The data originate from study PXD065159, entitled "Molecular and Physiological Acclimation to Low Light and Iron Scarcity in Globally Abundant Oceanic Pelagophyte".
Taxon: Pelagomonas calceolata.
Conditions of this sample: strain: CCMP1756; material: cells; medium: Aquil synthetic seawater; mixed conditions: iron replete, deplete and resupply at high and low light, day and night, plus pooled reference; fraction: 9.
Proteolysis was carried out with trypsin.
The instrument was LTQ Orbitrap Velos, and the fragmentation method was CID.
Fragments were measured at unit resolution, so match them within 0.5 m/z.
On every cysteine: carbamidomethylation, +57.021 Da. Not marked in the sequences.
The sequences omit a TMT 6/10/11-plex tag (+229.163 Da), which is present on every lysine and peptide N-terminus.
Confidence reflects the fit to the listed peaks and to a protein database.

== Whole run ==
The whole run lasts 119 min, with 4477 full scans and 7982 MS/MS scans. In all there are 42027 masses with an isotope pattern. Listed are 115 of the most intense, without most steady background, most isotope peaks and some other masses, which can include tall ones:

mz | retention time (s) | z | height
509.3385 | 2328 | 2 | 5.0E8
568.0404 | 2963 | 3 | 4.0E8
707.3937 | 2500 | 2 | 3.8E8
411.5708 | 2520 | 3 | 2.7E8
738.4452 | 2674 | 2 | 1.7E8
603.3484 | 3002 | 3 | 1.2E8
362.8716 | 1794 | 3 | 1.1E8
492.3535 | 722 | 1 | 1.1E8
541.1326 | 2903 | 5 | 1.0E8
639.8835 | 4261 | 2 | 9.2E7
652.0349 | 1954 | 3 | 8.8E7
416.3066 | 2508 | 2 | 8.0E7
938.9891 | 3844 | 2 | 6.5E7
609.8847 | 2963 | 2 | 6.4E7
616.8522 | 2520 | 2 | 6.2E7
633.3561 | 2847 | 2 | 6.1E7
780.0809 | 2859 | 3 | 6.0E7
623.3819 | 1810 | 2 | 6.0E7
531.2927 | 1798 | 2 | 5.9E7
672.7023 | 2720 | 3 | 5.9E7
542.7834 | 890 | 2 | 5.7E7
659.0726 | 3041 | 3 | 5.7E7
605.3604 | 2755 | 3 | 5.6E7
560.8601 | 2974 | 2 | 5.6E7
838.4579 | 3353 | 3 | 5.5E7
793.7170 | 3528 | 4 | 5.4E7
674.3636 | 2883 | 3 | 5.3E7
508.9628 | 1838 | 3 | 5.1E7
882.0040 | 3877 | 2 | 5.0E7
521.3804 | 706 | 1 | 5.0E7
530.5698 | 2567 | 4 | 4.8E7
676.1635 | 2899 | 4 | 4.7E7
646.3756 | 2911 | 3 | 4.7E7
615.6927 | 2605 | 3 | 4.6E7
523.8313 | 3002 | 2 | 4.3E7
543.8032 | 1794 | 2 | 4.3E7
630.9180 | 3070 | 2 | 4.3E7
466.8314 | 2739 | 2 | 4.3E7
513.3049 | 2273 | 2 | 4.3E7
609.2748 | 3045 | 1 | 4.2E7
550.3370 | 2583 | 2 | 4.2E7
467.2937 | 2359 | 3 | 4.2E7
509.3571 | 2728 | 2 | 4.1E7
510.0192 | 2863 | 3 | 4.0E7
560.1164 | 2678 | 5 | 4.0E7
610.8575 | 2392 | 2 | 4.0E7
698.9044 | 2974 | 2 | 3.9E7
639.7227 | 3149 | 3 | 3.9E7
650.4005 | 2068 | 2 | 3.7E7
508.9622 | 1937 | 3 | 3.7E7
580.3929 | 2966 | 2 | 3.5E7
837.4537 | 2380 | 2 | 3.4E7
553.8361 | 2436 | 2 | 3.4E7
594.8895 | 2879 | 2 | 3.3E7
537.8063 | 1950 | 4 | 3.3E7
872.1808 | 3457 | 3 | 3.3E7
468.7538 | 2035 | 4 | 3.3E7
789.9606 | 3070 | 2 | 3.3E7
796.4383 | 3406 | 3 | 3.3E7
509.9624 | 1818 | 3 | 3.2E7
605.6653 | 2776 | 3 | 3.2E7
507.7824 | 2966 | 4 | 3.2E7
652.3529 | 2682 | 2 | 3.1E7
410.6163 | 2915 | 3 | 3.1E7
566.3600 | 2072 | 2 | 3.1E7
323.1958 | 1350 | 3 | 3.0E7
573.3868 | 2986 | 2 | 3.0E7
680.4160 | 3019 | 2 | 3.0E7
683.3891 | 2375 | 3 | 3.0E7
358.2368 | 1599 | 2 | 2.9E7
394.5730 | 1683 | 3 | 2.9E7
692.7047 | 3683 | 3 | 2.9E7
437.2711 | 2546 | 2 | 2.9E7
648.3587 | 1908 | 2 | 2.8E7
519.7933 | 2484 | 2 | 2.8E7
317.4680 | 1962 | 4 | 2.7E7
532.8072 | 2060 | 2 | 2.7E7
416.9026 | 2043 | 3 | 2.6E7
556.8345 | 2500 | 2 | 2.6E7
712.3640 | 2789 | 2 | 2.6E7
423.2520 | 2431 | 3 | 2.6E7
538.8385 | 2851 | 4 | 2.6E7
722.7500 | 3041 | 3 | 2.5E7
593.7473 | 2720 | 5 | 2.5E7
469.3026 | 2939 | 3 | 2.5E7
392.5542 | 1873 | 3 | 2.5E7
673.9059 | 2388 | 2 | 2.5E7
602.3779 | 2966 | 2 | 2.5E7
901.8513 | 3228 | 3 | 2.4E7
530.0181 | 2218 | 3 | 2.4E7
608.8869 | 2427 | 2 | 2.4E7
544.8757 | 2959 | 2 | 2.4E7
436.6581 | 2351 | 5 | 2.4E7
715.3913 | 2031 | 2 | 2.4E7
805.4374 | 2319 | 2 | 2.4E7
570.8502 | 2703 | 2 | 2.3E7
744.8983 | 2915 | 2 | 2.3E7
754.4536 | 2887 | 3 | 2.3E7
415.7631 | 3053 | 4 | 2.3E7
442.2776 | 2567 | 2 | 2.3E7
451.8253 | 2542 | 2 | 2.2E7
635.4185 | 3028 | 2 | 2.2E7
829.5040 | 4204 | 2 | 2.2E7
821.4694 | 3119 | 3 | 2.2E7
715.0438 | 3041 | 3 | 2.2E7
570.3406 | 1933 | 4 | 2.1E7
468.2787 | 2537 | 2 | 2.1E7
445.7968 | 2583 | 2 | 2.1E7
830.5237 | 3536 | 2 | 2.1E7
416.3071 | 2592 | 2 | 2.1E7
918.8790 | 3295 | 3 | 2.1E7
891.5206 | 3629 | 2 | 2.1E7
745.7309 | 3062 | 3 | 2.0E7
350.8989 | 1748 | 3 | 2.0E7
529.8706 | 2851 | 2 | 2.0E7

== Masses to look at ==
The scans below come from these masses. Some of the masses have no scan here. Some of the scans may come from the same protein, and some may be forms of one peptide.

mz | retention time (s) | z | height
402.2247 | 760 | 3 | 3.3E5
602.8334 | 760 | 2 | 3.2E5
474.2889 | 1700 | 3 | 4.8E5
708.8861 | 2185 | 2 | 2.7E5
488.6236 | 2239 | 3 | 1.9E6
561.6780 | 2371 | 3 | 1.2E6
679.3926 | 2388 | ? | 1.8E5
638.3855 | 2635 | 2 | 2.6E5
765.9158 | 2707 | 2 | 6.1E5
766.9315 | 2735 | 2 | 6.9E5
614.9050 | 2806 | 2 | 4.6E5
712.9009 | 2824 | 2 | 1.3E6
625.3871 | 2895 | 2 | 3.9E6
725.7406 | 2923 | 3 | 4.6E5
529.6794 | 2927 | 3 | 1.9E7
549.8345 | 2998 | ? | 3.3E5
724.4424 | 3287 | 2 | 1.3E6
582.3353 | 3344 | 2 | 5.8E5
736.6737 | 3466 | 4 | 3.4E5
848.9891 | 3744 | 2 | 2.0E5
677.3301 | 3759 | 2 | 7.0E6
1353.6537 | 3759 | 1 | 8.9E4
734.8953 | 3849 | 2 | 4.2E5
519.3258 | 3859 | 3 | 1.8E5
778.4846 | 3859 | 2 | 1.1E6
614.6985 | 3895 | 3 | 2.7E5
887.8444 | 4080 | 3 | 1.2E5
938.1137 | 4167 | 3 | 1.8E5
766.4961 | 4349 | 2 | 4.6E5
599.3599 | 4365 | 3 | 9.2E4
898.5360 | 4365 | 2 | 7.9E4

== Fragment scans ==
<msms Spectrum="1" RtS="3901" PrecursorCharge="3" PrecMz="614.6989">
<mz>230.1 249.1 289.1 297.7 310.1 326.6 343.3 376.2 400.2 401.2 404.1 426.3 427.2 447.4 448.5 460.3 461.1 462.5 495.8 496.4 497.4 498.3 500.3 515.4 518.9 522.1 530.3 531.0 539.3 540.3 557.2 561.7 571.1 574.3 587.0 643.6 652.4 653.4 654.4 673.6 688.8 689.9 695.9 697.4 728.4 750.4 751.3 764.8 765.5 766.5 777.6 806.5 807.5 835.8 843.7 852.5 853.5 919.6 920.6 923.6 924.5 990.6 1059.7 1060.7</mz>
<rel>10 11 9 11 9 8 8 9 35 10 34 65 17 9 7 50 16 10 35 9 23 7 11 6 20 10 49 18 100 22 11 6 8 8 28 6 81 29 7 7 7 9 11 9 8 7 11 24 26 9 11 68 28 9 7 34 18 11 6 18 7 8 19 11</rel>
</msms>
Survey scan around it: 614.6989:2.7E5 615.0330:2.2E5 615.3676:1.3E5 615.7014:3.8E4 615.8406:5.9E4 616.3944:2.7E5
Explained peaks: {"y2+ +NR": 289.1, "y3+ +H": 426.3, "y4+ +L": 539.3, "y5+ +L": 652.4, "y5++": 326.6, "y6+ +L": 765.5, "y7+ +S": 852.5, "y8+ +A": 923.6, "y8++": 462.5, "y9++ +L": 518.9, "y12++ +PPD": 673.6, "y14++ +GP": 750.4, "b1+ +I": 343.3, "b2+ +G": 400.2, "b3+ +P": 497.4, "b6+ +PPD": 806.5, "b7+ +L": 919.6, "b7++": 460.3, "b8+ +A": 990.6, "b8++": 495.8, "b13++": 777.6, "b9-H2O+": 1059.7, "b9-H2O++": 530.3, "b10-H2O++": 587.0, "b11-H2O++": 643.6, "b2+ M+1": 401.2, "y3+ M+1": 427.2, "b3+ M+1": 498.3, "y4+ M+1": 540.3, "y5+ M+1": 653.4, "y6+ M+1": 766.5, "b6+ M+1": 807.5, "y7+ M+1": 853.5, "b7+ M+1": 920.6, "y8+ M+1": 924.5, "b9-H2O+ M+1": 1060.7}
Candidate sequences:
1. IGPPPDLASLLLHNR 99%

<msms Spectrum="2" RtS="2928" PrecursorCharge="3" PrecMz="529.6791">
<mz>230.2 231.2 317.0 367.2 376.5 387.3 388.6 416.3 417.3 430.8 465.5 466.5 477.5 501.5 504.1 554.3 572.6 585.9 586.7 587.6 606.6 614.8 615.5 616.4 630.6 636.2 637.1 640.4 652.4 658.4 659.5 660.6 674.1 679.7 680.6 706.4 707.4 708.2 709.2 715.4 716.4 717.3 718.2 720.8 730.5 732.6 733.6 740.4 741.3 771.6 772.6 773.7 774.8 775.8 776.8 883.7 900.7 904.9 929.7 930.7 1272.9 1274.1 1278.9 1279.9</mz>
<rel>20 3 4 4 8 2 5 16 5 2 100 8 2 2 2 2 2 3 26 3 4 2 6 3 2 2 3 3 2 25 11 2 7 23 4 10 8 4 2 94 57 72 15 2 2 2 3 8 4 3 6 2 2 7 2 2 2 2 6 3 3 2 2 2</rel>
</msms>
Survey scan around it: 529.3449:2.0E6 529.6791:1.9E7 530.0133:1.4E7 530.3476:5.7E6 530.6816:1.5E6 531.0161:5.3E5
Explained peaks: {"y1+ +K": 376.5, "y2+ +K": 733.6, "y4+ +PV": 929.7, "y4++": 465.5, "y6++ +LE": 586.7, "b1+ +W": 416.3, "b3+ +LE": 658.4, "b6++ +PVK": 606.6, "y2-H2O+": 715.4, "b3-H2O+": 640.4, "a2+": 501.5, "b1+ M+1": 417.3, "b3+ M+1": 659.5, "y2-H2O+ M+1": 716.4, "y4+ M+1": 930.7}
Candidate sequences:
1. WLEPVKK 90%

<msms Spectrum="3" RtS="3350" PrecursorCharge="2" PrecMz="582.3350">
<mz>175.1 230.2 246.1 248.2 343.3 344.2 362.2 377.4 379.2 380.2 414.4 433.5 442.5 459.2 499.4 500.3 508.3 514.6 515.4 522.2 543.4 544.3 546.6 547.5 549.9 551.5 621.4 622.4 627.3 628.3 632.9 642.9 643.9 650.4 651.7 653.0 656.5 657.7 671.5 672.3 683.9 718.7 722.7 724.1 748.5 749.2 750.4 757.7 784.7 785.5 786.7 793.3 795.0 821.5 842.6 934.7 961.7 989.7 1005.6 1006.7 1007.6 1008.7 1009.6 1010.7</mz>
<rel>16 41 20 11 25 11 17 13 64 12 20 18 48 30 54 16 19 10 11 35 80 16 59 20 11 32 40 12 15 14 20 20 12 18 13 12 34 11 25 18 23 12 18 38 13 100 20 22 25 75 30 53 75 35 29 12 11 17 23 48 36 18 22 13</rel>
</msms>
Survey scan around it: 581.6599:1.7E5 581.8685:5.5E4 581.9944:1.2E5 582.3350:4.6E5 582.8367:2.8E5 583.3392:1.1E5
Explained peaks: {"y1+ +R": 175.1, "y3+ +GF": 379.2, "y4+ +E": 508.3, "y5+ +L": 621.4, "y7+ +AE": 821.5, "b1+ +L": 343.3, "b2+ +A": 414.4, "b3+ +E": 543.4, "b4+ +L": 656.5, "b5+ +E": 785.5, "b6+ +G": 842.6, "b7+ +F": 989.7, "y3-NH3+": 362.2, "a3+": 515.4, "a7+": 961.7, "y3+ M+1": 380.2, "b3+ M+1": 544.3, "y5+ M+1": 622.4, "b5+ M+1": 786.7}
Candidate sequences:
1. LAELEGFR 99%

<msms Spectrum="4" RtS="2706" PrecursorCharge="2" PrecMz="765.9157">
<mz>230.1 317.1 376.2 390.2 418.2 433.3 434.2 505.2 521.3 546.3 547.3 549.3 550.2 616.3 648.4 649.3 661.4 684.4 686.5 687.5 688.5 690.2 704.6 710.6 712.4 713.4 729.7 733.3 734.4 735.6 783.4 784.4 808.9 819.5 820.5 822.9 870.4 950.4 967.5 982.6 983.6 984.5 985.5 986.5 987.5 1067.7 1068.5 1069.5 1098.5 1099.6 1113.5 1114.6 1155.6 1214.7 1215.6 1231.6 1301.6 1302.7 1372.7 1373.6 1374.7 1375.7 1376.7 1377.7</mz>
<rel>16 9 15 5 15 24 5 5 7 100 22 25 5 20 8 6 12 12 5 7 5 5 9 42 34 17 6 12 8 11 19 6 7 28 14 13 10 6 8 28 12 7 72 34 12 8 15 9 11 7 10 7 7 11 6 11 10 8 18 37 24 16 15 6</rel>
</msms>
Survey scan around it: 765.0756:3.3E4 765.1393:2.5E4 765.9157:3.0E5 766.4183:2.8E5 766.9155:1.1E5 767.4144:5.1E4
Explained peaks: {"y1+ +K": 376.2, "y2+ +G": 433.3, "y3+ +L": 546.3, "y4+ +D": 661.4, "y6+ +AS": 819.5, "y7+ +Y": 982.6, "y8+ +M": 1113.5, "y9+ +T": 1214.7, "b1+ +S": 317.1, "b2+ +T": 418.2, "b3+ +M": 549.3, "b4+ +Y": 712.4, "b5+ +A": 783.4, "b6+ +S": 870.4, "b7+ +D": 985.5, "b8+ +L": 1098.5, "b9+ +G": 1155.6, "b7-H2O+": 967.5, "a2+": 390.2, "a3+": 521.3, "a4+": 684.4, "y2+ M+1": 434.2, "y3+ M+1": 547.3, "b3+ M+1": 550.2, "b4+ M+1": 713.4, "b5+ M+1": 784.4, "y6+ M+1": 820.5, "y7+ M+1": 983.6, "b7+ M+1": 986.5, "b8+ M+1": 1099.6, "y8+ M+1": 1114.6, "y9+ M+1": 1215.6}
Candidate sequences:
1. STMYASDLGK 99%

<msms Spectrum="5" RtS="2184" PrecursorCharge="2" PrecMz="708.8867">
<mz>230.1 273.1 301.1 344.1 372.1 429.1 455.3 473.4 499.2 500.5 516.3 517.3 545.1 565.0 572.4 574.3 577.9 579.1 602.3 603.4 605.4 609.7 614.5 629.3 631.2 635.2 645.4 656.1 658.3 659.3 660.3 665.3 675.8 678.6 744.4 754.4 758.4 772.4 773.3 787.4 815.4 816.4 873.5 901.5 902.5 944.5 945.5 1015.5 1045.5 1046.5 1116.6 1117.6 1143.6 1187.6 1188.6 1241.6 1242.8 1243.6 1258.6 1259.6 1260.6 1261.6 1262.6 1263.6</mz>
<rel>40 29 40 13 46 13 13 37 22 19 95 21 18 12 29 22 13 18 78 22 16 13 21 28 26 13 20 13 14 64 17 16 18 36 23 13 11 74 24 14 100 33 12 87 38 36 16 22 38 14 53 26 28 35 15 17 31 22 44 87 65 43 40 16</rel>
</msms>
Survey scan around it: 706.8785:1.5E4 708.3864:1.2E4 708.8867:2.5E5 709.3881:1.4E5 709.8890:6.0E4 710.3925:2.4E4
Explained peaks: {"y4+": 516.3, "y5+ +E": 645.4, "y6+ +L": 758.4, "y7+ +G": 815.4, "y8+ +E": 944.5, "y9+ +T": 1045.5, "y10+ +A": 1116.6, "b1+ +A": 301.1, "b2+ +A": 372.1, "b3+ +T": 473.4, "b4+ +E": 602.3, "b5+ +G": 659.3, "b6+ +L": 772.4, "b7+ +E": 901.5, "b8+ +N": 1015.5, "b9+ +Q": 1143.6, "y4-NH3+": 499.2, "b3-H2O+": 455.3, "b6-H2O+": 754.4, "a1+": 273.1, "a4+": 574.3, "a7+": 873.5, "y4+ M+1": 517.3, "b4+ M+1": 603.4, "b5+ M+1": 660.3, "b6+ M+1": 773.3, "y7+ M+1": 816.4, "b7+ M+1": 902.5, "y8+ M+1": 945.5, "y9+ M+1": 1046.5, "y10+ M+1": 1117.6}
Candidate sequences:
1. AATEGLENQVR 99%

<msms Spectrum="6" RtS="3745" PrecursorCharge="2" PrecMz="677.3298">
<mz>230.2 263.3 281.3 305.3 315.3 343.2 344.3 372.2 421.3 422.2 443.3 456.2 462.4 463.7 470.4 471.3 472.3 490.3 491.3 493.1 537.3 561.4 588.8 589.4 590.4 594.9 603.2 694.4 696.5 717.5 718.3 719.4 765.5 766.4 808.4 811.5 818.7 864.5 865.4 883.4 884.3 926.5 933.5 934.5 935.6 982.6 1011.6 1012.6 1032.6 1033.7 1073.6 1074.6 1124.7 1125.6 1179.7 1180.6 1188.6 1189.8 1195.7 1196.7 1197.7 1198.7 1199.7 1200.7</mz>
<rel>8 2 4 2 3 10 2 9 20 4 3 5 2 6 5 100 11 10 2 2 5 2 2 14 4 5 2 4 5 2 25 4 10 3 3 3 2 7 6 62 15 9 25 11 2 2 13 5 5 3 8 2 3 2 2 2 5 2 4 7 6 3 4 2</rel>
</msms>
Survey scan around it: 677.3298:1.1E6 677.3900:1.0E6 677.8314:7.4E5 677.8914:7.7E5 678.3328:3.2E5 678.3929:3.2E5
Explained peaks: {"y2+ +DF": 281.3, "y7+": 883.4, "b2+ +AA": 372.2, "b3+ +V": 471.3, "b5+ +PQ": 696.5, "b6+ +D": 811.5, "b7+ +D": 926.5, "b8+ +F": 1073.6, "b9+ +D": 1188.6, "a3+": 443.3, "b3+ M+1": 472.3, "y7+ M+1": 884.3, "b8+ M+1": 1074.6, "b9+ M+1": 1189.8}
Candidate sequences:
1. AAVPQDDFDF 99%

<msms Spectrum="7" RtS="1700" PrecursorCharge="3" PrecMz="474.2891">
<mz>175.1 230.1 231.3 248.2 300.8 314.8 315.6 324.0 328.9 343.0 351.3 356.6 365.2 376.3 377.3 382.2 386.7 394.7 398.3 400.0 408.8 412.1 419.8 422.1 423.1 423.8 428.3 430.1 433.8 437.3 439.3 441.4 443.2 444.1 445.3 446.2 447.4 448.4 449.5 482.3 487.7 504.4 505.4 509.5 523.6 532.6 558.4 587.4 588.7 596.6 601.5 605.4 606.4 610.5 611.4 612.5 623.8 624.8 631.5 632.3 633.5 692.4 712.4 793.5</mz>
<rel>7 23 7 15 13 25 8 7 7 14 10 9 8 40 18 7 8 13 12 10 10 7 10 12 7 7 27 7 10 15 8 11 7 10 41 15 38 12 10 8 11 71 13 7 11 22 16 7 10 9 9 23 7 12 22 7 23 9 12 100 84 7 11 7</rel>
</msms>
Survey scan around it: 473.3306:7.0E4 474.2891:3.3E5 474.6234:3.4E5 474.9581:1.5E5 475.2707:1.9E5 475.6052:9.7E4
Explained peaks: {"y1+ +K": 376.3, "y2+ +A": 447.4, "y3+ +G": 504.4, "y4+ +T": 605.4, "y5+ +S": 692.4, "y6+ +T": 793.5, "b3++ +RIE": 314.8, "b4++ +T": 365.2, "b5++ +S": 408.8, "b7++ +TG": 487.7, "b8++ +A": 523.6, "y4-H2O+": 587.4, "b2-NH3+": 482.3, "b3-NH3+": 611.4, "y2+ M+1": 448.4, "y3+ M+1": 505.4, "y4+ M+1": 606.4, "b3-NH3+ M+1": 612.5}
Candidate sequences:
1. RIETSTGAK 99%

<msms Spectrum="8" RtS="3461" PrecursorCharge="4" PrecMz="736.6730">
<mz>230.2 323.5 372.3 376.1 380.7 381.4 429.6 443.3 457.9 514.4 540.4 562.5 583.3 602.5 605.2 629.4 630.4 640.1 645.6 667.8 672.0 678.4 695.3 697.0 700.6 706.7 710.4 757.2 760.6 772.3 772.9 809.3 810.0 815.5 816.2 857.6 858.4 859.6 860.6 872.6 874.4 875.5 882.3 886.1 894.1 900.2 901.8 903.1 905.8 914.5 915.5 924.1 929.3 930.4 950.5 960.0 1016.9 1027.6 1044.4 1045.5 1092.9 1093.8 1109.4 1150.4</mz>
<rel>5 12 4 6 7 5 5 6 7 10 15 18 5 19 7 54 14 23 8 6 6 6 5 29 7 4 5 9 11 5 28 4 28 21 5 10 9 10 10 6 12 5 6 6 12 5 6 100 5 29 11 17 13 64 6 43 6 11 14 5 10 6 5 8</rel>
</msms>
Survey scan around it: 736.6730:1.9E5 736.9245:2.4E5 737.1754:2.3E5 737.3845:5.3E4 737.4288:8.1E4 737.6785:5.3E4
Explained peaks: {"y3+ +KLR": 645.6, "y3++": 323.5, "y4+ +D": 760.6, "y12++": 874.4, "y13+++ +G": 602.5, "y14+++ +L": 640.1, "y16++ +GL": 1044.4, "b2+ +AA": 372.3, "b3+ +A": 443.3, "b4+ +A": 514.4, "b5+ +D": 629.4, "b8+ +VEG": 914.5, "b9+ +L": 1027.6, "b19++": 1092.9, "b22+++ +DKL": 924.1, "b6-H2O+": 710.4, "b7+ or y5-H2O+": 857.6, "b5+ M+1": 630.4, "b8+ M+1": 915.5}
Candidate sequences:
1. AAAADVEGLLGEGAKGTVDDKLR 99%

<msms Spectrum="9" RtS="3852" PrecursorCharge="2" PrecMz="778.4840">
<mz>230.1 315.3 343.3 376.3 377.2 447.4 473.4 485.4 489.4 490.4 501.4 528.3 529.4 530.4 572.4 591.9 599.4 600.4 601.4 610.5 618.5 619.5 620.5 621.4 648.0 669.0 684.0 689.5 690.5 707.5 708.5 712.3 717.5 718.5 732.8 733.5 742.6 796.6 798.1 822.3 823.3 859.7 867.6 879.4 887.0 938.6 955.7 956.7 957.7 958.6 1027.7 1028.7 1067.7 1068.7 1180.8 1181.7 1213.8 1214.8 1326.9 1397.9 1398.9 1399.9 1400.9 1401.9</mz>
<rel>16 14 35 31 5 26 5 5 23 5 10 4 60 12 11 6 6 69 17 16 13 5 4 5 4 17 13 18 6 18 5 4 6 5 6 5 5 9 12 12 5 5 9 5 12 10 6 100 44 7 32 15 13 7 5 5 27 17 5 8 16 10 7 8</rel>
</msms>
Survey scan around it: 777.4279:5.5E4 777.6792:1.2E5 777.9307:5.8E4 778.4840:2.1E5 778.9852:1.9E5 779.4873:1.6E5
Explained peaks: {"y1+ +K": 376.3, "y2+ +L": 489.4, "y3+ +E": 618.5, "y4+ +A": 689.5, "y6+ +VA": 859.7, "y7+ +P": 956.7, "y8+ +A": 1027.7, "y9+ +W": 1213.8, "b1+ +L": 343.3, "b2+ +W": 529.4, "b3+ +A": 600.4, "b5+ +PV": 796.6, "b6+ +A": 867.6, "b7+ +A": 938.6, "b8+ +E": 1067.7, "b9+ +L": 1180.8, "y5-H2O+": 742.6, "a1+": 315.3, "a2+": 501.4, "a3+": 572.4, "y1+ M+1": 377.2, "y2+ M+1": 490.4, "b2+ M+1": 530.4, "y3+ M+1": 619.5, "y4+ M+1": 690.5, "y7+ M+1": 957.7, "y8+ M+1": 1028.7, "b8+ M+1": 1068.7, "b9+ M+1": 1181.7, "y9+ M+1": 1214.8}
Candidate sequences:
1. LWAPVAAELK 99%

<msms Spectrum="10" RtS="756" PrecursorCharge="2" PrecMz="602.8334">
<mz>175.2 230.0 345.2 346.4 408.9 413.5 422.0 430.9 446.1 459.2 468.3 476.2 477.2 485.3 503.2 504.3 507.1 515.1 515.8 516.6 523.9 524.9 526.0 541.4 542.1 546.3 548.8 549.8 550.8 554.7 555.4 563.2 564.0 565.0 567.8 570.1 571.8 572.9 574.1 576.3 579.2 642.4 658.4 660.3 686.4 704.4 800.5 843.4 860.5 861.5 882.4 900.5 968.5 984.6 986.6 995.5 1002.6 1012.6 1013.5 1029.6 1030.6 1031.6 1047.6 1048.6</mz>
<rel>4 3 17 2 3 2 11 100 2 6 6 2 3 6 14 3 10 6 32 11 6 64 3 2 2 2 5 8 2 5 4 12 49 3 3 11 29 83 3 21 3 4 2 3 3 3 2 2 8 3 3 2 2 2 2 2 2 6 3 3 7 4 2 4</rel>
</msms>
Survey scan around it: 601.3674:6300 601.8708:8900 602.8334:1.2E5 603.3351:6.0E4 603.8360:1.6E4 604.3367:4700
Explained peaks: {"y1+ +R": 175.2, "y5+": 503.2, "y9+": 860.5, "y9++": 430.9, "b1+ +D": 345.2, "b3+ +GG": 459.2, "b4+ +S": 546.3, "b9+": 1030.6, "b9++": 515.8, "y5-H2O+": 485.3, "y6-NH3+": 642.4, "y9-NH3+": 843.4, "y9-H2O++": 422.0, "b8-NH3+": 900.5, "b9-H2O+": 1012.6, "a9+": 1002.6, "y5+ M+1": 504.3, "y9+ M+1": 861.5, "b9+ M+1": 1031.6}
Candidate sequences:
1. DGGSRGGTIR 90%

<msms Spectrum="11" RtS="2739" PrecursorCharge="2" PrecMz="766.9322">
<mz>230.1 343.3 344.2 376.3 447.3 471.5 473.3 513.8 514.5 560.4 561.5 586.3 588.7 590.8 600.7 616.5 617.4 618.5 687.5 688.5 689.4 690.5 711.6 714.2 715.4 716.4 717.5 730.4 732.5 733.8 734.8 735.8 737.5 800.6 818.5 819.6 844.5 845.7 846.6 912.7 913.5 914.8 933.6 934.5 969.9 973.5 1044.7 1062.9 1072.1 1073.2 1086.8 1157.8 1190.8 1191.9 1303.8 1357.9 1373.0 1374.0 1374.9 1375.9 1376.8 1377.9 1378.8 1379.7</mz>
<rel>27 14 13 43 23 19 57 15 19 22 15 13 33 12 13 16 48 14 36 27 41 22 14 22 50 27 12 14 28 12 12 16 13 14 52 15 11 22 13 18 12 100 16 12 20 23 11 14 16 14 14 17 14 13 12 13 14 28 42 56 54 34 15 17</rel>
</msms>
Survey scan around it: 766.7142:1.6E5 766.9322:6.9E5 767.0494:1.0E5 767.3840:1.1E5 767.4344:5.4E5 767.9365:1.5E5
Explained peaks: {"y1+ +K": 376.3, "y2+ +A": 447.3, "y3+ +L": 560.4, "y4+ +E": 689.4, "y5+ +E": 818.5, "y6+ +D": 933.6, "b1+ +L": 343.3, "b2+ +Q": 471.5, "b4+ +ED": 715.4, "b5+ +E": 844.5, "b6+ +E": 973.5, "b8+ +LA": 1157.8, "y4+ M+1": 690.5, "b4+ M+1": 716.4, "y5+ M+1": 819.6, "y6+ M+1": 934.5}
Candidate sequences:
1. LQEDEELAK 99%

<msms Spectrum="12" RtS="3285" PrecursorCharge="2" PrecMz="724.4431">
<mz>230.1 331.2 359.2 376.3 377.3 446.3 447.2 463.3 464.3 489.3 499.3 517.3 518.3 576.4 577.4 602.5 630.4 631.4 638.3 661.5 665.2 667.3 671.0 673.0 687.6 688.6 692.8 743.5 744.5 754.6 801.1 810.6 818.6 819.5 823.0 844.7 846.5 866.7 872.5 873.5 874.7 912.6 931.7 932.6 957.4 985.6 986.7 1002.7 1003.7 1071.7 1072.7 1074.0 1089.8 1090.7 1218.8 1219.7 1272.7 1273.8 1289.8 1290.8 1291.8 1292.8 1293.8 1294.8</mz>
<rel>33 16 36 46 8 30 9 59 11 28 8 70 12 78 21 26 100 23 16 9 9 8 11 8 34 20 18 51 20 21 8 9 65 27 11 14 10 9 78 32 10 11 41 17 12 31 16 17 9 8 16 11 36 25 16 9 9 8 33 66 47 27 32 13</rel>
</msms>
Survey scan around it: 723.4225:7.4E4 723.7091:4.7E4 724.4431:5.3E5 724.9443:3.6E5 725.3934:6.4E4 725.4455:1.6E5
Explained peaks: {"y1+ +K": 376.3, "y2+ +S": 463.3, "y3+ +L": 576.4, "y5+ +LE": 818.6, "y6+ +L": 931.7, "y7+ +A": 1002.7, "y8+ +S": 1089.8, "b1+ +E": 359.2, "b2+ +S": 446.3, "b3+ +A": 517.3, "b4+ +L": 630.4, "b5+ +L": 743.5, "b6+ +E": 872.5, "b7+ +L": 985.6, "b8+ +S": 1072.7, "y8-H2O+": 1071.7, "b3-H2O+": 499.3, "a1+": 331.2, "a3+": 489.3, "y1+ M+1": 377.3, "b2+ M+1": 447.2, "y2+ M+1": 464.3, "b3+ M+1": 518.3, "y3+ M+1": 577.4, "b4+ M+1": 631.4, "b5+ M+1": 744.5, "y5+ M+1": 819.5, "b6+ M+1": 873.5, "y6+ M+1": 932.6, "b7+ M+1": 986.7, "y7+ M+1": 1003.7, "y8+ M+1": 1090.7}
Candidate sequences:
1. ESALLELSK 99%

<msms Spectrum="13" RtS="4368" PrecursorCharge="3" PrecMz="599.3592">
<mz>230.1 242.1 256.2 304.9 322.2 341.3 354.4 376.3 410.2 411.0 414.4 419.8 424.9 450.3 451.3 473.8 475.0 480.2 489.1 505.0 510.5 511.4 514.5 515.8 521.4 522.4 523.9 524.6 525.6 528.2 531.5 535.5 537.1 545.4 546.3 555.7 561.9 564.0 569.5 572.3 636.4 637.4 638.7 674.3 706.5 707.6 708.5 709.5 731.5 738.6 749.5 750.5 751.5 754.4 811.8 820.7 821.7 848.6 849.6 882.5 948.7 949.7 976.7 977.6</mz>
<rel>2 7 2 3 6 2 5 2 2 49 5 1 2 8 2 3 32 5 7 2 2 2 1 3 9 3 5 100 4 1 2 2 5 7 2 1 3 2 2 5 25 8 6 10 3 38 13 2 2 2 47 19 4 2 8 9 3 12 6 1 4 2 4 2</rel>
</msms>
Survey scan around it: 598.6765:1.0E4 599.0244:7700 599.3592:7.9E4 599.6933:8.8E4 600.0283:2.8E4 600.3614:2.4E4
Explained peaks: {"y2+ +FR": 322.2, "y3+ +Q": 450.3, "y4+ +A": 521.4, "y5+ +D": 636.4, "y6+ +I": 749.5, "y7+ +V": 848.6, "y8+ +Q": 976.7, "y9++ +L": 545.4, "b2+ +LA": 414.4, "b5+ +PPV": 707.6, "b6+ +L": 820.7, "b6++": 411.0, "b7+ +Q": 948.7, "b7++": 475.0, "b8++ +V": 524.6, "b10++ +ID": 638.7, "b11++ +A": 674.3, "b13++ +QF": 811.8, "y3+ M+1": 451.3, "y4+ M+1": 522.4, "y5+ M+1": 637.4, "b5+ M+1": 708.5, "y6+ M+1": 750.5, "b6+ M+1": 821.7, "y7+ M+1": 849.6, "b7+ M+1": 949.7, "y8+ M+1": 977.6}
Candidate sequences:
1. LAPPVLQVIDAQFR 99%

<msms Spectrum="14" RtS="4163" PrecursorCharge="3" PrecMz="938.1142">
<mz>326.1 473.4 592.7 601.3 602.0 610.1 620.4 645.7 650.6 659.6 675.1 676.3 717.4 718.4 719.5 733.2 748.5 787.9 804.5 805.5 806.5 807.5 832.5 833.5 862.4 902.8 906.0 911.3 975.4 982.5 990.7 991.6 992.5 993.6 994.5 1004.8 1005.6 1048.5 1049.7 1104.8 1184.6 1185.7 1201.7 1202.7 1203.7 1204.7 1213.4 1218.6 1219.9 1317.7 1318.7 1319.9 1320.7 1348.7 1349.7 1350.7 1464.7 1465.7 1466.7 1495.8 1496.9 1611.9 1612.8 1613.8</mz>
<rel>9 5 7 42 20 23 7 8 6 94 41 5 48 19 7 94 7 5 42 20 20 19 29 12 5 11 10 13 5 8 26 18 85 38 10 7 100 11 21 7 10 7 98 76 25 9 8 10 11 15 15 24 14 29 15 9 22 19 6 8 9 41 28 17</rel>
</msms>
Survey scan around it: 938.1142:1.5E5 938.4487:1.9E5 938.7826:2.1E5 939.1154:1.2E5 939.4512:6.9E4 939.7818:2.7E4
Explained peaks: {"y5+": 620.4, "y6+ +P": 717.4, "y7+ +S": 804.5, "y8+ +W": 990.7, "y10+ +PN": 1201.7, "y10++": 601.3, "y11+ +F": 1348.7, "y11++": 675.1, "y12+ +F": 1495.8, "y12++": 748.5, "y14++ +EV": 862.4, "y15++ +P": 911.3, "b6+": 832.5, "b7+ +C": 992.5, "b9+ +PE": 1218.6, "b9++": 610.1, "b10+ +V": 1317.7, "b10++": 659.6, "b11+ +F": 1464.7, "b11++": 733.2, "b12+ +F": 1611.9, "b16++": 1048.5, "b19++ +PTM": 1213.4, "b21++ +NV": 1319.9, "y6+ M+1": 718.4, "y7+ M+1": 805.5, "b6+ M+1": 833.5, "y8+ M+1": 991.6, "b7+ M+1": 993.6, "y10+ M+1": 1202.7, "b10+ M+1": 1318.7, "y11+ M+1": 1349.7, "b11+ M+1": 1465.7, "b12+ M+1": 1612.8}
Candidate sequences:
1. TDTGEVCPEVFFPNWSPTMNVR 99%

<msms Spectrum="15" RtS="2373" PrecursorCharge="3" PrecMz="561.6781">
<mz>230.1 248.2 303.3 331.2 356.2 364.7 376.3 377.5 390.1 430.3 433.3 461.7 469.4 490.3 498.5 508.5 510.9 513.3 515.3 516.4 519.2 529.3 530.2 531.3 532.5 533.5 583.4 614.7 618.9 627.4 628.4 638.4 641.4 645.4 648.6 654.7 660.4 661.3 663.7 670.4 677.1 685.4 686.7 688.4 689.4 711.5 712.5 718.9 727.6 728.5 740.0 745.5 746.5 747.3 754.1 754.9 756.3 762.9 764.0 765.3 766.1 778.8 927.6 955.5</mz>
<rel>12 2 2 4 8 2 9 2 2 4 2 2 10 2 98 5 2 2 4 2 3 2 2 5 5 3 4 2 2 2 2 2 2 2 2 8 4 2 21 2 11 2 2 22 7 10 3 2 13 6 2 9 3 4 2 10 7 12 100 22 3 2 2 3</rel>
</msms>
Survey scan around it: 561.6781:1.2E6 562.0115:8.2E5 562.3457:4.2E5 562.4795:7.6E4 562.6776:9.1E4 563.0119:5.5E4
Explained peaks: {"y1+ +K": 376.3, "y2+ +R": 532.5, "y7++": 498.5, "y9++ +EE": 627.4, "y10++ +V": 677.1, "b1+ +T": 331.2, "b2+ +V": 430.3, "b4+ +EE": 688.4, "b5+ +G": 745.5, "b7+ +PL": 955.5, "y4-NH3+": 711.5, "b7-H2O++": 469.4, "a3+": 531.3, "a4+": 660.4, "b4+ M+1": 689.4, "y4-NH3+ M+1": 712.5, "b5+ M+1": 746.5}
Candidate sequences:
1. TVEEGPLPVRK 99%

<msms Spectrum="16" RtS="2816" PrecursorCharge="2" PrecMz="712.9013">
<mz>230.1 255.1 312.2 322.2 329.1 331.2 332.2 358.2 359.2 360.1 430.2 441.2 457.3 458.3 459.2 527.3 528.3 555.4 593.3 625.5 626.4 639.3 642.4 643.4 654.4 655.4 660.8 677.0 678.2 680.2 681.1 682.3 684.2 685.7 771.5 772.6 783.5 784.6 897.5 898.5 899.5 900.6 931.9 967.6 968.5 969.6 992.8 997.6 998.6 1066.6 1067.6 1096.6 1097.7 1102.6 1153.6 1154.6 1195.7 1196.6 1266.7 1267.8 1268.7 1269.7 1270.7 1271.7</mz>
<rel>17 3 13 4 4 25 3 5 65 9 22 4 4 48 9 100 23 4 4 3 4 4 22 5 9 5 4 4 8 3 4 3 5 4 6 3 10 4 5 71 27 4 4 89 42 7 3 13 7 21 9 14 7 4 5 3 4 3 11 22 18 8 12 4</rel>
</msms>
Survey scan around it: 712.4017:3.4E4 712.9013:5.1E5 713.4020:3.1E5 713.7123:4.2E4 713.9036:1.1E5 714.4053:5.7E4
Explained peaks: {"y3+ +GPR": 329.1, "y5+ +VV": 527.3, "y6+ +D": 642.4, "y7+ +E": 771.5, "y9+ +PV": 967.6, "y10+ +V": 1066.6, "b1+ +E": 359.2, "b2+ +V": 458.3, "b3+ +P": 555.4, "b4+ +V": 654.4, "b5+ +E": 783.5, "b6+ +D": 898.5, "b7+ +V": 997.6, "b8+ +V": 1096.6, "b9+ +G": 1153.6, "y3-NH3+": 312.2, "y6-NH3+": 625.5, "a1+": 331.2, "a2+": 430.2, "a4+": 626.4, "b1+ M+1": 360.1, "b2+ M+1": 459.2, "y5+ M+1": 528.3, "y6+ M+1": 643.4, "b4+ M+1": 655.4, "y7+ M+1": 772.6, "b5+ M+1": 784.6, "b6+ M+1": 899.5, "y9+ M+1": 968.5, "b7+ M+1": 998.6, "y10+ M+1": 1067.6, "b8+ M+1": 1097.7, "b9+ M+1": 1154.6}
Candidate sequences:
1. EVPVEDVVGPR 99%

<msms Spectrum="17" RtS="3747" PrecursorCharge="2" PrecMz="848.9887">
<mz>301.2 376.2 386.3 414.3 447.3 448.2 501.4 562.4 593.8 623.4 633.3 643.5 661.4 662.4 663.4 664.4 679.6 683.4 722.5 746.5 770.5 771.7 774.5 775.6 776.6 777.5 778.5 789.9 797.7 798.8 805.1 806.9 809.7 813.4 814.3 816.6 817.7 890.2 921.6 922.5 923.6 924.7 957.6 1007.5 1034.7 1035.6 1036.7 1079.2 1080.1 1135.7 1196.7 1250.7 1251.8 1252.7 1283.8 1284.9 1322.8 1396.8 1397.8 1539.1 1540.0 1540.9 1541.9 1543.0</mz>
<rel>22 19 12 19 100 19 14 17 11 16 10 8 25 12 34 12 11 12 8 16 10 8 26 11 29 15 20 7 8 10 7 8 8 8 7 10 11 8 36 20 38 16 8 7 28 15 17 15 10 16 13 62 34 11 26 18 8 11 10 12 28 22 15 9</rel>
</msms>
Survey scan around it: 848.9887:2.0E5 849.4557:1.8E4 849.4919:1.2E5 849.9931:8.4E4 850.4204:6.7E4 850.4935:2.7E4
Explained peaks: {"y1+ +K": 376.2, "y2+ +A": 447.3, "y3+ +D": 562.4, "y4+ +T": 663.4, "y5+ +L": 776.6, "y6+ +F": 923.6, "y7+ +L": 1036.7, "y8+ +C": 1196.7, "y9+ +S": 1283.8, "y10+ +I": 1396.8, "b1+ +A": 301.2, "b2+ +I": 414.3, "b3+ +S": 501.4, "b4+ +C": 661.4, "b5+ +L": 774.5, "b6+ +F": 921.6, "b7+ +L": 1034.7, "b8+ +T": 1135.7, "b9+ +D": 1250.7, "b4-H2O+": 643.5, "a2+": 386.3, "y2+ M+1": 448.2, "b4+ M+1": 662.4, "y4+ M+1": 664.4, "b5+ M+1": 775.6, "y5+ M+1": 777.5, "b6+ M+1": 922.5, "y6+ M+1": 924.7, "b7+ M+1": 1035.6, "b9+ M+1": 1251.8, "y9+ M+1": 1284.9, "y10+ M+1": 1397.8}
Candidate sequences:
1. AISCLFLTDAK 99%

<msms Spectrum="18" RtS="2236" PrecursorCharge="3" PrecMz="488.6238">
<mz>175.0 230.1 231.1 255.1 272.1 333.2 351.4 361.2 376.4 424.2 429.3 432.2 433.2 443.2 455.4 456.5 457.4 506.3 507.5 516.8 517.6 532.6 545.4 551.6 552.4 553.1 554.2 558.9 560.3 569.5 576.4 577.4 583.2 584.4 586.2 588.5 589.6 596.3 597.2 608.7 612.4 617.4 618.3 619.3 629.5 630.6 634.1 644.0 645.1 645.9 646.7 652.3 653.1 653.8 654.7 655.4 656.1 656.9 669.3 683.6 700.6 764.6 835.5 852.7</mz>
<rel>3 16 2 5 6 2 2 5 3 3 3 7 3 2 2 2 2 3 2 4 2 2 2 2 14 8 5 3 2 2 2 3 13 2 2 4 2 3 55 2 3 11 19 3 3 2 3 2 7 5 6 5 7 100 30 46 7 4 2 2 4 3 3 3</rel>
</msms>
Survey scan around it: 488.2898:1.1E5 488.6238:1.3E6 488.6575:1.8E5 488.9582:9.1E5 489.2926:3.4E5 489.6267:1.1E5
Explained peaks: {"y1+ +R": 175.0, "y2+ +P": 272.1, "y3+ +K": 629.5, "y4+ +A": 700.6, "y5++ +F": 424.2, "y7++ +GQ": 516.8, "y8++ +A": 552.4, "b1+ +M": 361.2, "b2+ +A": 432.2, "b4+ +GQ": 617.4, "b6+ +FA": 835.5, "b7++ +K": 597.2, "a1+": 333.2, "b2+ M+1": 433.2}
Candidate sequences:
1. MAGQFAKPR 99%

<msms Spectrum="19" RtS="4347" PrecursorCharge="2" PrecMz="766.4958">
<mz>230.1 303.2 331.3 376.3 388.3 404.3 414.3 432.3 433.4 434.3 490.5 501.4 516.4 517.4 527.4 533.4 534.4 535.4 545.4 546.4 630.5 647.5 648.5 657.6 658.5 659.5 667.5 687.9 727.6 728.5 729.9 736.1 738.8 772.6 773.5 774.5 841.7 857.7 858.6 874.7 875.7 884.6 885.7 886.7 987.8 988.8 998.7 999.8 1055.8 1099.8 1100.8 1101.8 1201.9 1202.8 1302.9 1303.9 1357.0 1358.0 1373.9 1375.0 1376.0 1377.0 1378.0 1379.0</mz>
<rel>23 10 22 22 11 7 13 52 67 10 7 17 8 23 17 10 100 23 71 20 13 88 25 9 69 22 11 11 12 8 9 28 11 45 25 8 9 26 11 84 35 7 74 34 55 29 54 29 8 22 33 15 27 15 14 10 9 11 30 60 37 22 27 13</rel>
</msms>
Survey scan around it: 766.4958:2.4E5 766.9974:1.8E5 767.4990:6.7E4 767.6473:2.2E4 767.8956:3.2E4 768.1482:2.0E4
Explained peaks: {"y1+ +K": 376.3, "y2+ +G": 433.4, "y3+ +T": 534.4, "y4+ +L": 647.5, "y6+ +NL": 874.7, "y7+ +L": 987.8, "y8+ +L": 1100.8, "y9+ +T": 1201.9, "b1+ +T": 331.3, "b2+ +T": 432.3, "b3+ +L": 545.4, "b4+ +L": 658.5, "b5+ +N": 772.6, "b6+ +L": 885.7, "b7+ +L": 998.7, "b8+ +T": 1099.8, "y3-H2O+": 516.4, "b2-H2O+": 414.3, "b3-H2O+": 527.4, "a1+": 303.2, "a2+": 404.3, "a3+ or y3-NH3+": 517.4, "a4+ or y4-NH3+": 630.5, "a6+ or y6-NH3+": 857.7, "y2+ M+1": 434.3, "y3+ M+1": 535.4, "b3+ M+1": 546.4, "y4+ M+1": 648.5, "b4+ M+1": 659.5, "b5+ M+1": 773.5, "y6+ M+1": 875.7, "b6+ M+1": 886.7, "y7+ M+1": 988.8, "b7+ M+1": 999.8, "y8+ M+1": 1101.8, "y9+ M+1": 1202.8}
Candidate sequences:
1. TTLLNLLTGK 99%

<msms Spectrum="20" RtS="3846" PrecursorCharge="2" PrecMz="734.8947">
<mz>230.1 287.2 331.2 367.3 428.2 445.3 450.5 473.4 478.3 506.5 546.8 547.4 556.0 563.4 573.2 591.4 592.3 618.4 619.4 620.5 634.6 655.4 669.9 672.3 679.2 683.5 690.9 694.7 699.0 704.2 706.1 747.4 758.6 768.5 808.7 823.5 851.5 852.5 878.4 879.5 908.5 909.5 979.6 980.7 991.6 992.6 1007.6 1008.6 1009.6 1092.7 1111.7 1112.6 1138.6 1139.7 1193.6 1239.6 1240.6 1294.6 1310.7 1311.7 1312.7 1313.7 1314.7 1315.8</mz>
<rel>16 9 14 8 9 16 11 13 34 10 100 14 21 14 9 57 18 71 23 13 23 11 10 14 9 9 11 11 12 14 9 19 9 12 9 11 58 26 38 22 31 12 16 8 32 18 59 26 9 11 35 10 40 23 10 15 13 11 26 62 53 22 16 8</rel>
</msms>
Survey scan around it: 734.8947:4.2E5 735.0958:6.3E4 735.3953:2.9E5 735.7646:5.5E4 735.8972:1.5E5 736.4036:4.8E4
Explained peaks: {"y5+": 618.4, "y6+ +E": 747.4, "y7+ +M": 878.4, "y8+ +L": 991.6, "y9+ +F": 1138.6, "b1+ +T": 331.2, "b2+ +F": 478.3, "b3+ +L": 591.4, "b5+ +ME": 851.5, "b6+ +G": 908.5, "b7+ +V": 1007.6, "b8+ +W": 1193.6, "b9+ +T": 1294.6, "y3-NH3+": 445.3, "a3+": 563.4, "a5+": 823.5, "b3+ M+1": 592.3, "y5+ M+1": 619.4, "b5+ M+1": 852.5, "y7+ M+1": 879.5, "b6+ M+1": 909.5, "y8+ M+1": 992.6, "b7+ M+1": 1008.6, "y9+ M+1": 1139.7}
Candidate sequences:
1. TFLMEGVWTR 99%

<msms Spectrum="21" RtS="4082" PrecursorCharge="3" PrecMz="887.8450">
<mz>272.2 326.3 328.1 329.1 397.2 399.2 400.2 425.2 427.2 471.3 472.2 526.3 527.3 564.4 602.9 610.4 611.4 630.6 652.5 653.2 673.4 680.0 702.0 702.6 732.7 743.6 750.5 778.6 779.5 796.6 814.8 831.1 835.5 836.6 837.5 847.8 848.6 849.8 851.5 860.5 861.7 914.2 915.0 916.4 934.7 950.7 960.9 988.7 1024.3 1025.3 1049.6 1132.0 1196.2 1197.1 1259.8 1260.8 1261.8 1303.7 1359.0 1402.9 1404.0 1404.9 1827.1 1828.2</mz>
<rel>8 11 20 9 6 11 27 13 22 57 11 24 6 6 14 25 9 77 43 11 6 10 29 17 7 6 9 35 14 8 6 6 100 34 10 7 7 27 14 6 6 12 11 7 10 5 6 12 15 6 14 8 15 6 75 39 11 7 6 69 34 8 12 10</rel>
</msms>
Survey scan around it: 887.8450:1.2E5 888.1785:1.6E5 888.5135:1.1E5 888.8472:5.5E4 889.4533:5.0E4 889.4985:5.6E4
Explained peaks: {"y2+ +PR": 272.2, "y3+ +Q": 400.2, "y5+ +PL": 610.4, "y7+ +PQ": 835.5, "y8+ +V": 934.7, "y9+ +D": 1049.6, "y11+ +PL": 1259.8, "y11++": 630.6, "y12+ +V": 1359.0, "y12++": 680.0, "b3+ +VAA": 471.3, "b6+ +PPL": 778.6, "b10++": 602.9, "b11+ +V": 1303.7, "b11++": 652.5, "b12+ +V": 1402.9, "b12++": 702.0, "b16+": 1827.1, "b16++": 914.2, "b13++ or a6+": 750.5, "b3+ M+1": 472.2, "y5+ M+1": 611.4, "b6+ M+1": 779.5, "y7+ M+1": 836.6, "y11+ M+1": 1260.8, "b12+ M+1": 1404.0, "b16+ M+1": 1828.2}
Candidate sequences:
1. VAAPPLVPDDVVPLDVPQPLQPR 99%

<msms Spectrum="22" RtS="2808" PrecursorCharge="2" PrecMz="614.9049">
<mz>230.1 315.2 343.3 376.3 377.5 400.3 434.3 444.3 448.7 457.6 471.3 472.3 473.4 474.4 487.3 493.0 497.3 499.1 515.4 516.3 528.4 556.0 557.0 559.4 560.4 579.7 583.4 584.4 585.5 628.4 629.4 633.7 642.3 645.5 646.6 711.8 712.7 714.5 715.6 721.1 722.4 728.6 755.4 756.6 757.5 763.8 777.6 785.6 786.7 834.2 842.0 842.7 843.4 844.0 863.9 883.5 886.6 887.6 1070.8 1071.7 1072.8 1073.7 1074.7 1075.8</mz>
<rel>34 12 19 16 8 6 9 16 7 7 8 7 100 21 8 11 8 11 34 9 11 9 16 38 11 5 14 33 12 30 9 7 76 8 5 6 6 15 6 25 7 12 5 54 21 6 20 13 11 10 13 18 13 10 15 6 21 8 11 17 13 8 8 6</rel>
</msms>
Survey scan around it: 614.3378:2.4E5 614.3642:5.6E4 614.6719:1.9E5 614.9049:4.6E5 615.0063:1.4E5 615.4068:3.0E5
Explained peaks: {"y1+ +K": 376.3, "y2+ +P": 473.4, "y4+ +LQ": 714.5, "y5+ +A": 785.6, "y6+ +T": 886.6, "b1+ +L": 343.3, "b2+ +T": 444.3, "b3+ +A": 515.4, "b4+ +L": 628.4, "b5+ +Q": 756.6, "y3-H2O+": 583.4, "y3-NH3+": 584.4, "b3-H2O+": 497.3, "a1+": 315.2, "a3+": 487.3, "y2+ M+1": 474.4, "b3+ M+1": 516.3, "y3-NH3+ M+1": 585.5, "b4+ M+1": 629.4, "y4+ M+1": 715.6, "b5+ M+1": 757.5, "y6+ M+1": 887.6}
Candidate sequences:
1. LTALQPK 90%

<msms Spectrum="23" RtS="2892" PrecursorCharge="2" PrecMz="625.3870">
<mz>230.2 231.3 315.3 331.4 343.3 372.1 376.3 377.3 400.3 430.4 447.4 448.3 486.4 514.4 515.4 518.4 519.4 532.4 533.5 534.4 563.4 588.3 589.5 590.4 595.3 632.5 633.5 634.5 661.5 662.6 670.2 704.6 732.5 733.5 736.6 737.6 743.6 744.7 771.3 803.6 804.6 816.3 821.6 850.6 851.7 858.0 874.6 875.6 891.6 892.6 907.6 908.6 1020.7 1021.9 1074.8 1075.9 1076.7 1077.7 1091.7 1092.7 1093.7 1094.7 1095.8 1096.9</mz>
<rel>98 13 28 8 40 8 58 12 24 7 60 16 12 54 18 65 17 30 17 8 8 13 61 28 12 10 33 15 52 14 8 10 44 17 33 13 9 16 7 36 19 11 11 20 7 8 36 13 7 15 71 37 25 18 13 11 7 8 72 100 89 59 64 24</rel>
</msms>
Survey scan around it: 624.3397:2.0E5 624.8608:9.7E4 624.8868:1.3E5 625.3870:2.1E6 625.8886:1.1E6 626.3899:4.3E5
Explained peaks: {"y1+ +K": 376.3, "y2+ +A": 447.4, "y3+ +A": 518.4, "y4+ +A": 589.5, "y5+ +F": 736.6, "y6+ +N": 850.6, "y7+ +G": 907.6, "b1+ +L": 343.3, "b2+ +G": 400.3, "b3+ +N": 514.4, "b4+ +F": 661.5, "b5+ +A": 732.5, "b6+ +A": 803.6, "b7+ +A": 874.6, "y2-NH3+": 430.4, "a1+": 315.3, "a3+": 486.4, "y1+ M+1": 377.3, "y2+ M+1": 448.3, "b3+ M+1": 515.4, "y3+ M+1": 519.4, "y4+ M+1": 590.4, "b4+ M+1": 662.6, "b5+ M+1": 733.5, "y5+ M+1": 737.6, "b6+ M+1": 804.6, "y6+ M+1": 851.7, "b7+ M+1": 875.6, "y7+ M+1": 908.6}
Candidate sequences:
1. LGNFAAAK 99%

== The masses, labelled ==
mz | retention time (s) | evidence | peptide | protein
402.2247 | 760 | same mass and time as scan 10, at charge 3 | DGGSRGGTIR | Cytochrome c peroxidase, mitochondrial (A0A7S4A0A6)
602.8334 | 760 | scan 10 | DGGSRGGTIR | Cytochrome c peroxidase, mitochondrial (A0A7S4A0A6)
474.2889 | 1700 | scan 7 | RIETSTGAK | K Homology domain-containing protein (A0A8J2X0K0)
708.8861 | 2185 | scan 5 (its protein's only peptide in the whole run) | AATEGLENQVR | Uncharacterized protein (A0A8J2WT54) (rests on one peptide)
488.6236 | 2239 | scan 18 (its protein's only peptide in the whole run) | MAGQFAKPR | Phospho-2-dehydro-3-deoxyheptonate aldolase (A0A7S4A0X9) (rests on one peptide)
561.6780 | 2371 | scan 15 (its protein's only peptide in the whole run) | TVEEGPLPVRK | Histone H1 (A0A8J2X491) (rests on one peptide)
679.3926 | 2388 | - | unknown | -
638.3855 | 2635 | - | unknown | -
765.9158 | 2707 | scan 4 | STMYASDLGK | 2-oxoglutarate dehydrogenase, mitochondrial (A0A8J2WZW8)
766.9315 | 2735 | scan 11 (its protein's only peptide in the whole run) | LQEDEELAK | SH3 domain-containing protein (A0A8J2X597) (rests on one peptide)
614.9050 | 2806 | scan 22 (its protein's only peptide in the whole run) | LTALQPK | CAAX prenyl protease (A0A6S8U347) (rests on one peptide)
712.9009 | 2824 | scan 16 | EVPVEDVVGPR | ABM domain-containing protein (A0A8J2SP85)
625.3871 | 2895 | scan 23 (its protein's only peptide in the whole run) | LGNFAAAK | Hsp70-Hsp90 organising protein (A0A8J2S883) (rests on one peptide)
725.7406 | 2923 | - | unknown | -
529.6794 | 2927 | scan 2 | WLEPVKK | Cytochrome c peroxidase, mitochondrial (A0A7S4A0A6)
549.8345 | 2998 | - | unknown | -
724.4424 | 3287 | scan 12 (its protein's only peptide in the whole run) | ESALLELSK | Cell differentiation protein rcd1 (A0A6S8TID9) (rests on one peptide)
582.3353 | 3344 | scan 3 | LAELEGFR | ABM domain-containing protein (A0A8J2SP85)
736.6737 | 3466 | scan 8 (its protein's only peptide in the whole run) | AAAADVEGLLGEGAKGTVDDKLR | Sec1 family domain-containing protein 1 (A0A8J2SXQ4) (rests on one peptide)
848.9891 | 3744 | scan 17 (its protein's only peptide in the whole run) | AISCLFLTDAK | MHD domain-containing protein (A0A7S4A236) (rests on one peptide)
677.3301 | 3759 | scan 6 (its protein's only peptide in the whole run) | AAVPQDDFDF | PSII 6.1 kDa protein (A0A7S4E9K0) (rests on one peptide)
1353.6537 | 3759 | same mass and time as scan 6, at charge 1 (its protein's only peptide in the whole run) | AAVPQDDFDF | PSII 6.1 kDa protein (A0A7S4E9K0) (rests on one peptide)
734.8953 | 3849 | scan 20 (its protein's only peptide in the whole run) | TFLMEGVWTR | D-xylose 1-dehydrogenase (NADP(+), D-xylono-1,5-lactone-forming) (A0A7S4E3D7) (rests on one peptide)
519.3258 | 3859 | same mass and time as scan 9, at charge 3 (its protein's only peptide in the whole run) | LWAPVAAELK | tRNA-binding domain-containing protein (A0A8J2T2P3) (rests on one peptide)
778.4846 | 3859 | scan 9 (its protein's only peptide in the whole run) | LWAPVAAELK | tRNA-binding domain-containing protein (A0A8J2T2P3) (rests on one peptide)
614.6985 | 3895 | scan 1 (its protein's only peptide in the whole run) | IGPPPDLASLLLHNR | ATP-dependent Clp protease proteolytic subunit (A0A8J2SEL5) (rests on one peptide)
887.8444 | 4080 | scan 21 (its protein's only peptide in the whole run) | VAAPPLVPDDVVPLDVPQPLQPR | 3-hydroxyanthranilate 3,4-dioxygenase (A0A8J2X1C3) (rests on one peptide)
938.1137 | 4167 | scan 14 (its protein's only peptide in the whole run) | TDTGEVCPEVFFPNWSPTMNVR | UBC core domain-containing protein (A0A8J2S8U3) (rests on one peptide)
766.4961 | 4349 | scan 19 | TTLLNLLTGK | ABC transporter domain-containing protein (A0A7S3ZUU2)
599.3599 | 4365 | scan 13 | LAPPVLQVIDAQFR | ABC transporter domain-containing protein (A0A7S3ZUU2)
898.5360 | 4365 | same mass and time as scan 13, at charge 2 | LAPPVLQVIDAQFR | ABC transporter domain-containing protein (A0A7S3ZUU2)

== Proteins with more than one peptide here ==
- Scans 2 and 10: 2 peptides of Cytochrome c peroxidase, mitochondrial (PCAL00307_LOCUS14640, A0A7S4A0A6). These scans cover residues 130-139 and 158-164 of its 356 residues.
- Scans 3 and 16: 2 peptides of ABM domain-containing protein (PECAL_4P16510, A0A8J2SP85). These scans cover residues 76-83 and 90-100 of its 330 residues.
- Scans 13 and 19: 2 peptides of ABC transporter domain-containing protein (PCAL00307_LOCUS9968, A0A7S3ZUU2). These scans cover residues 966-979 and 1012-1021 of its 1215 residues.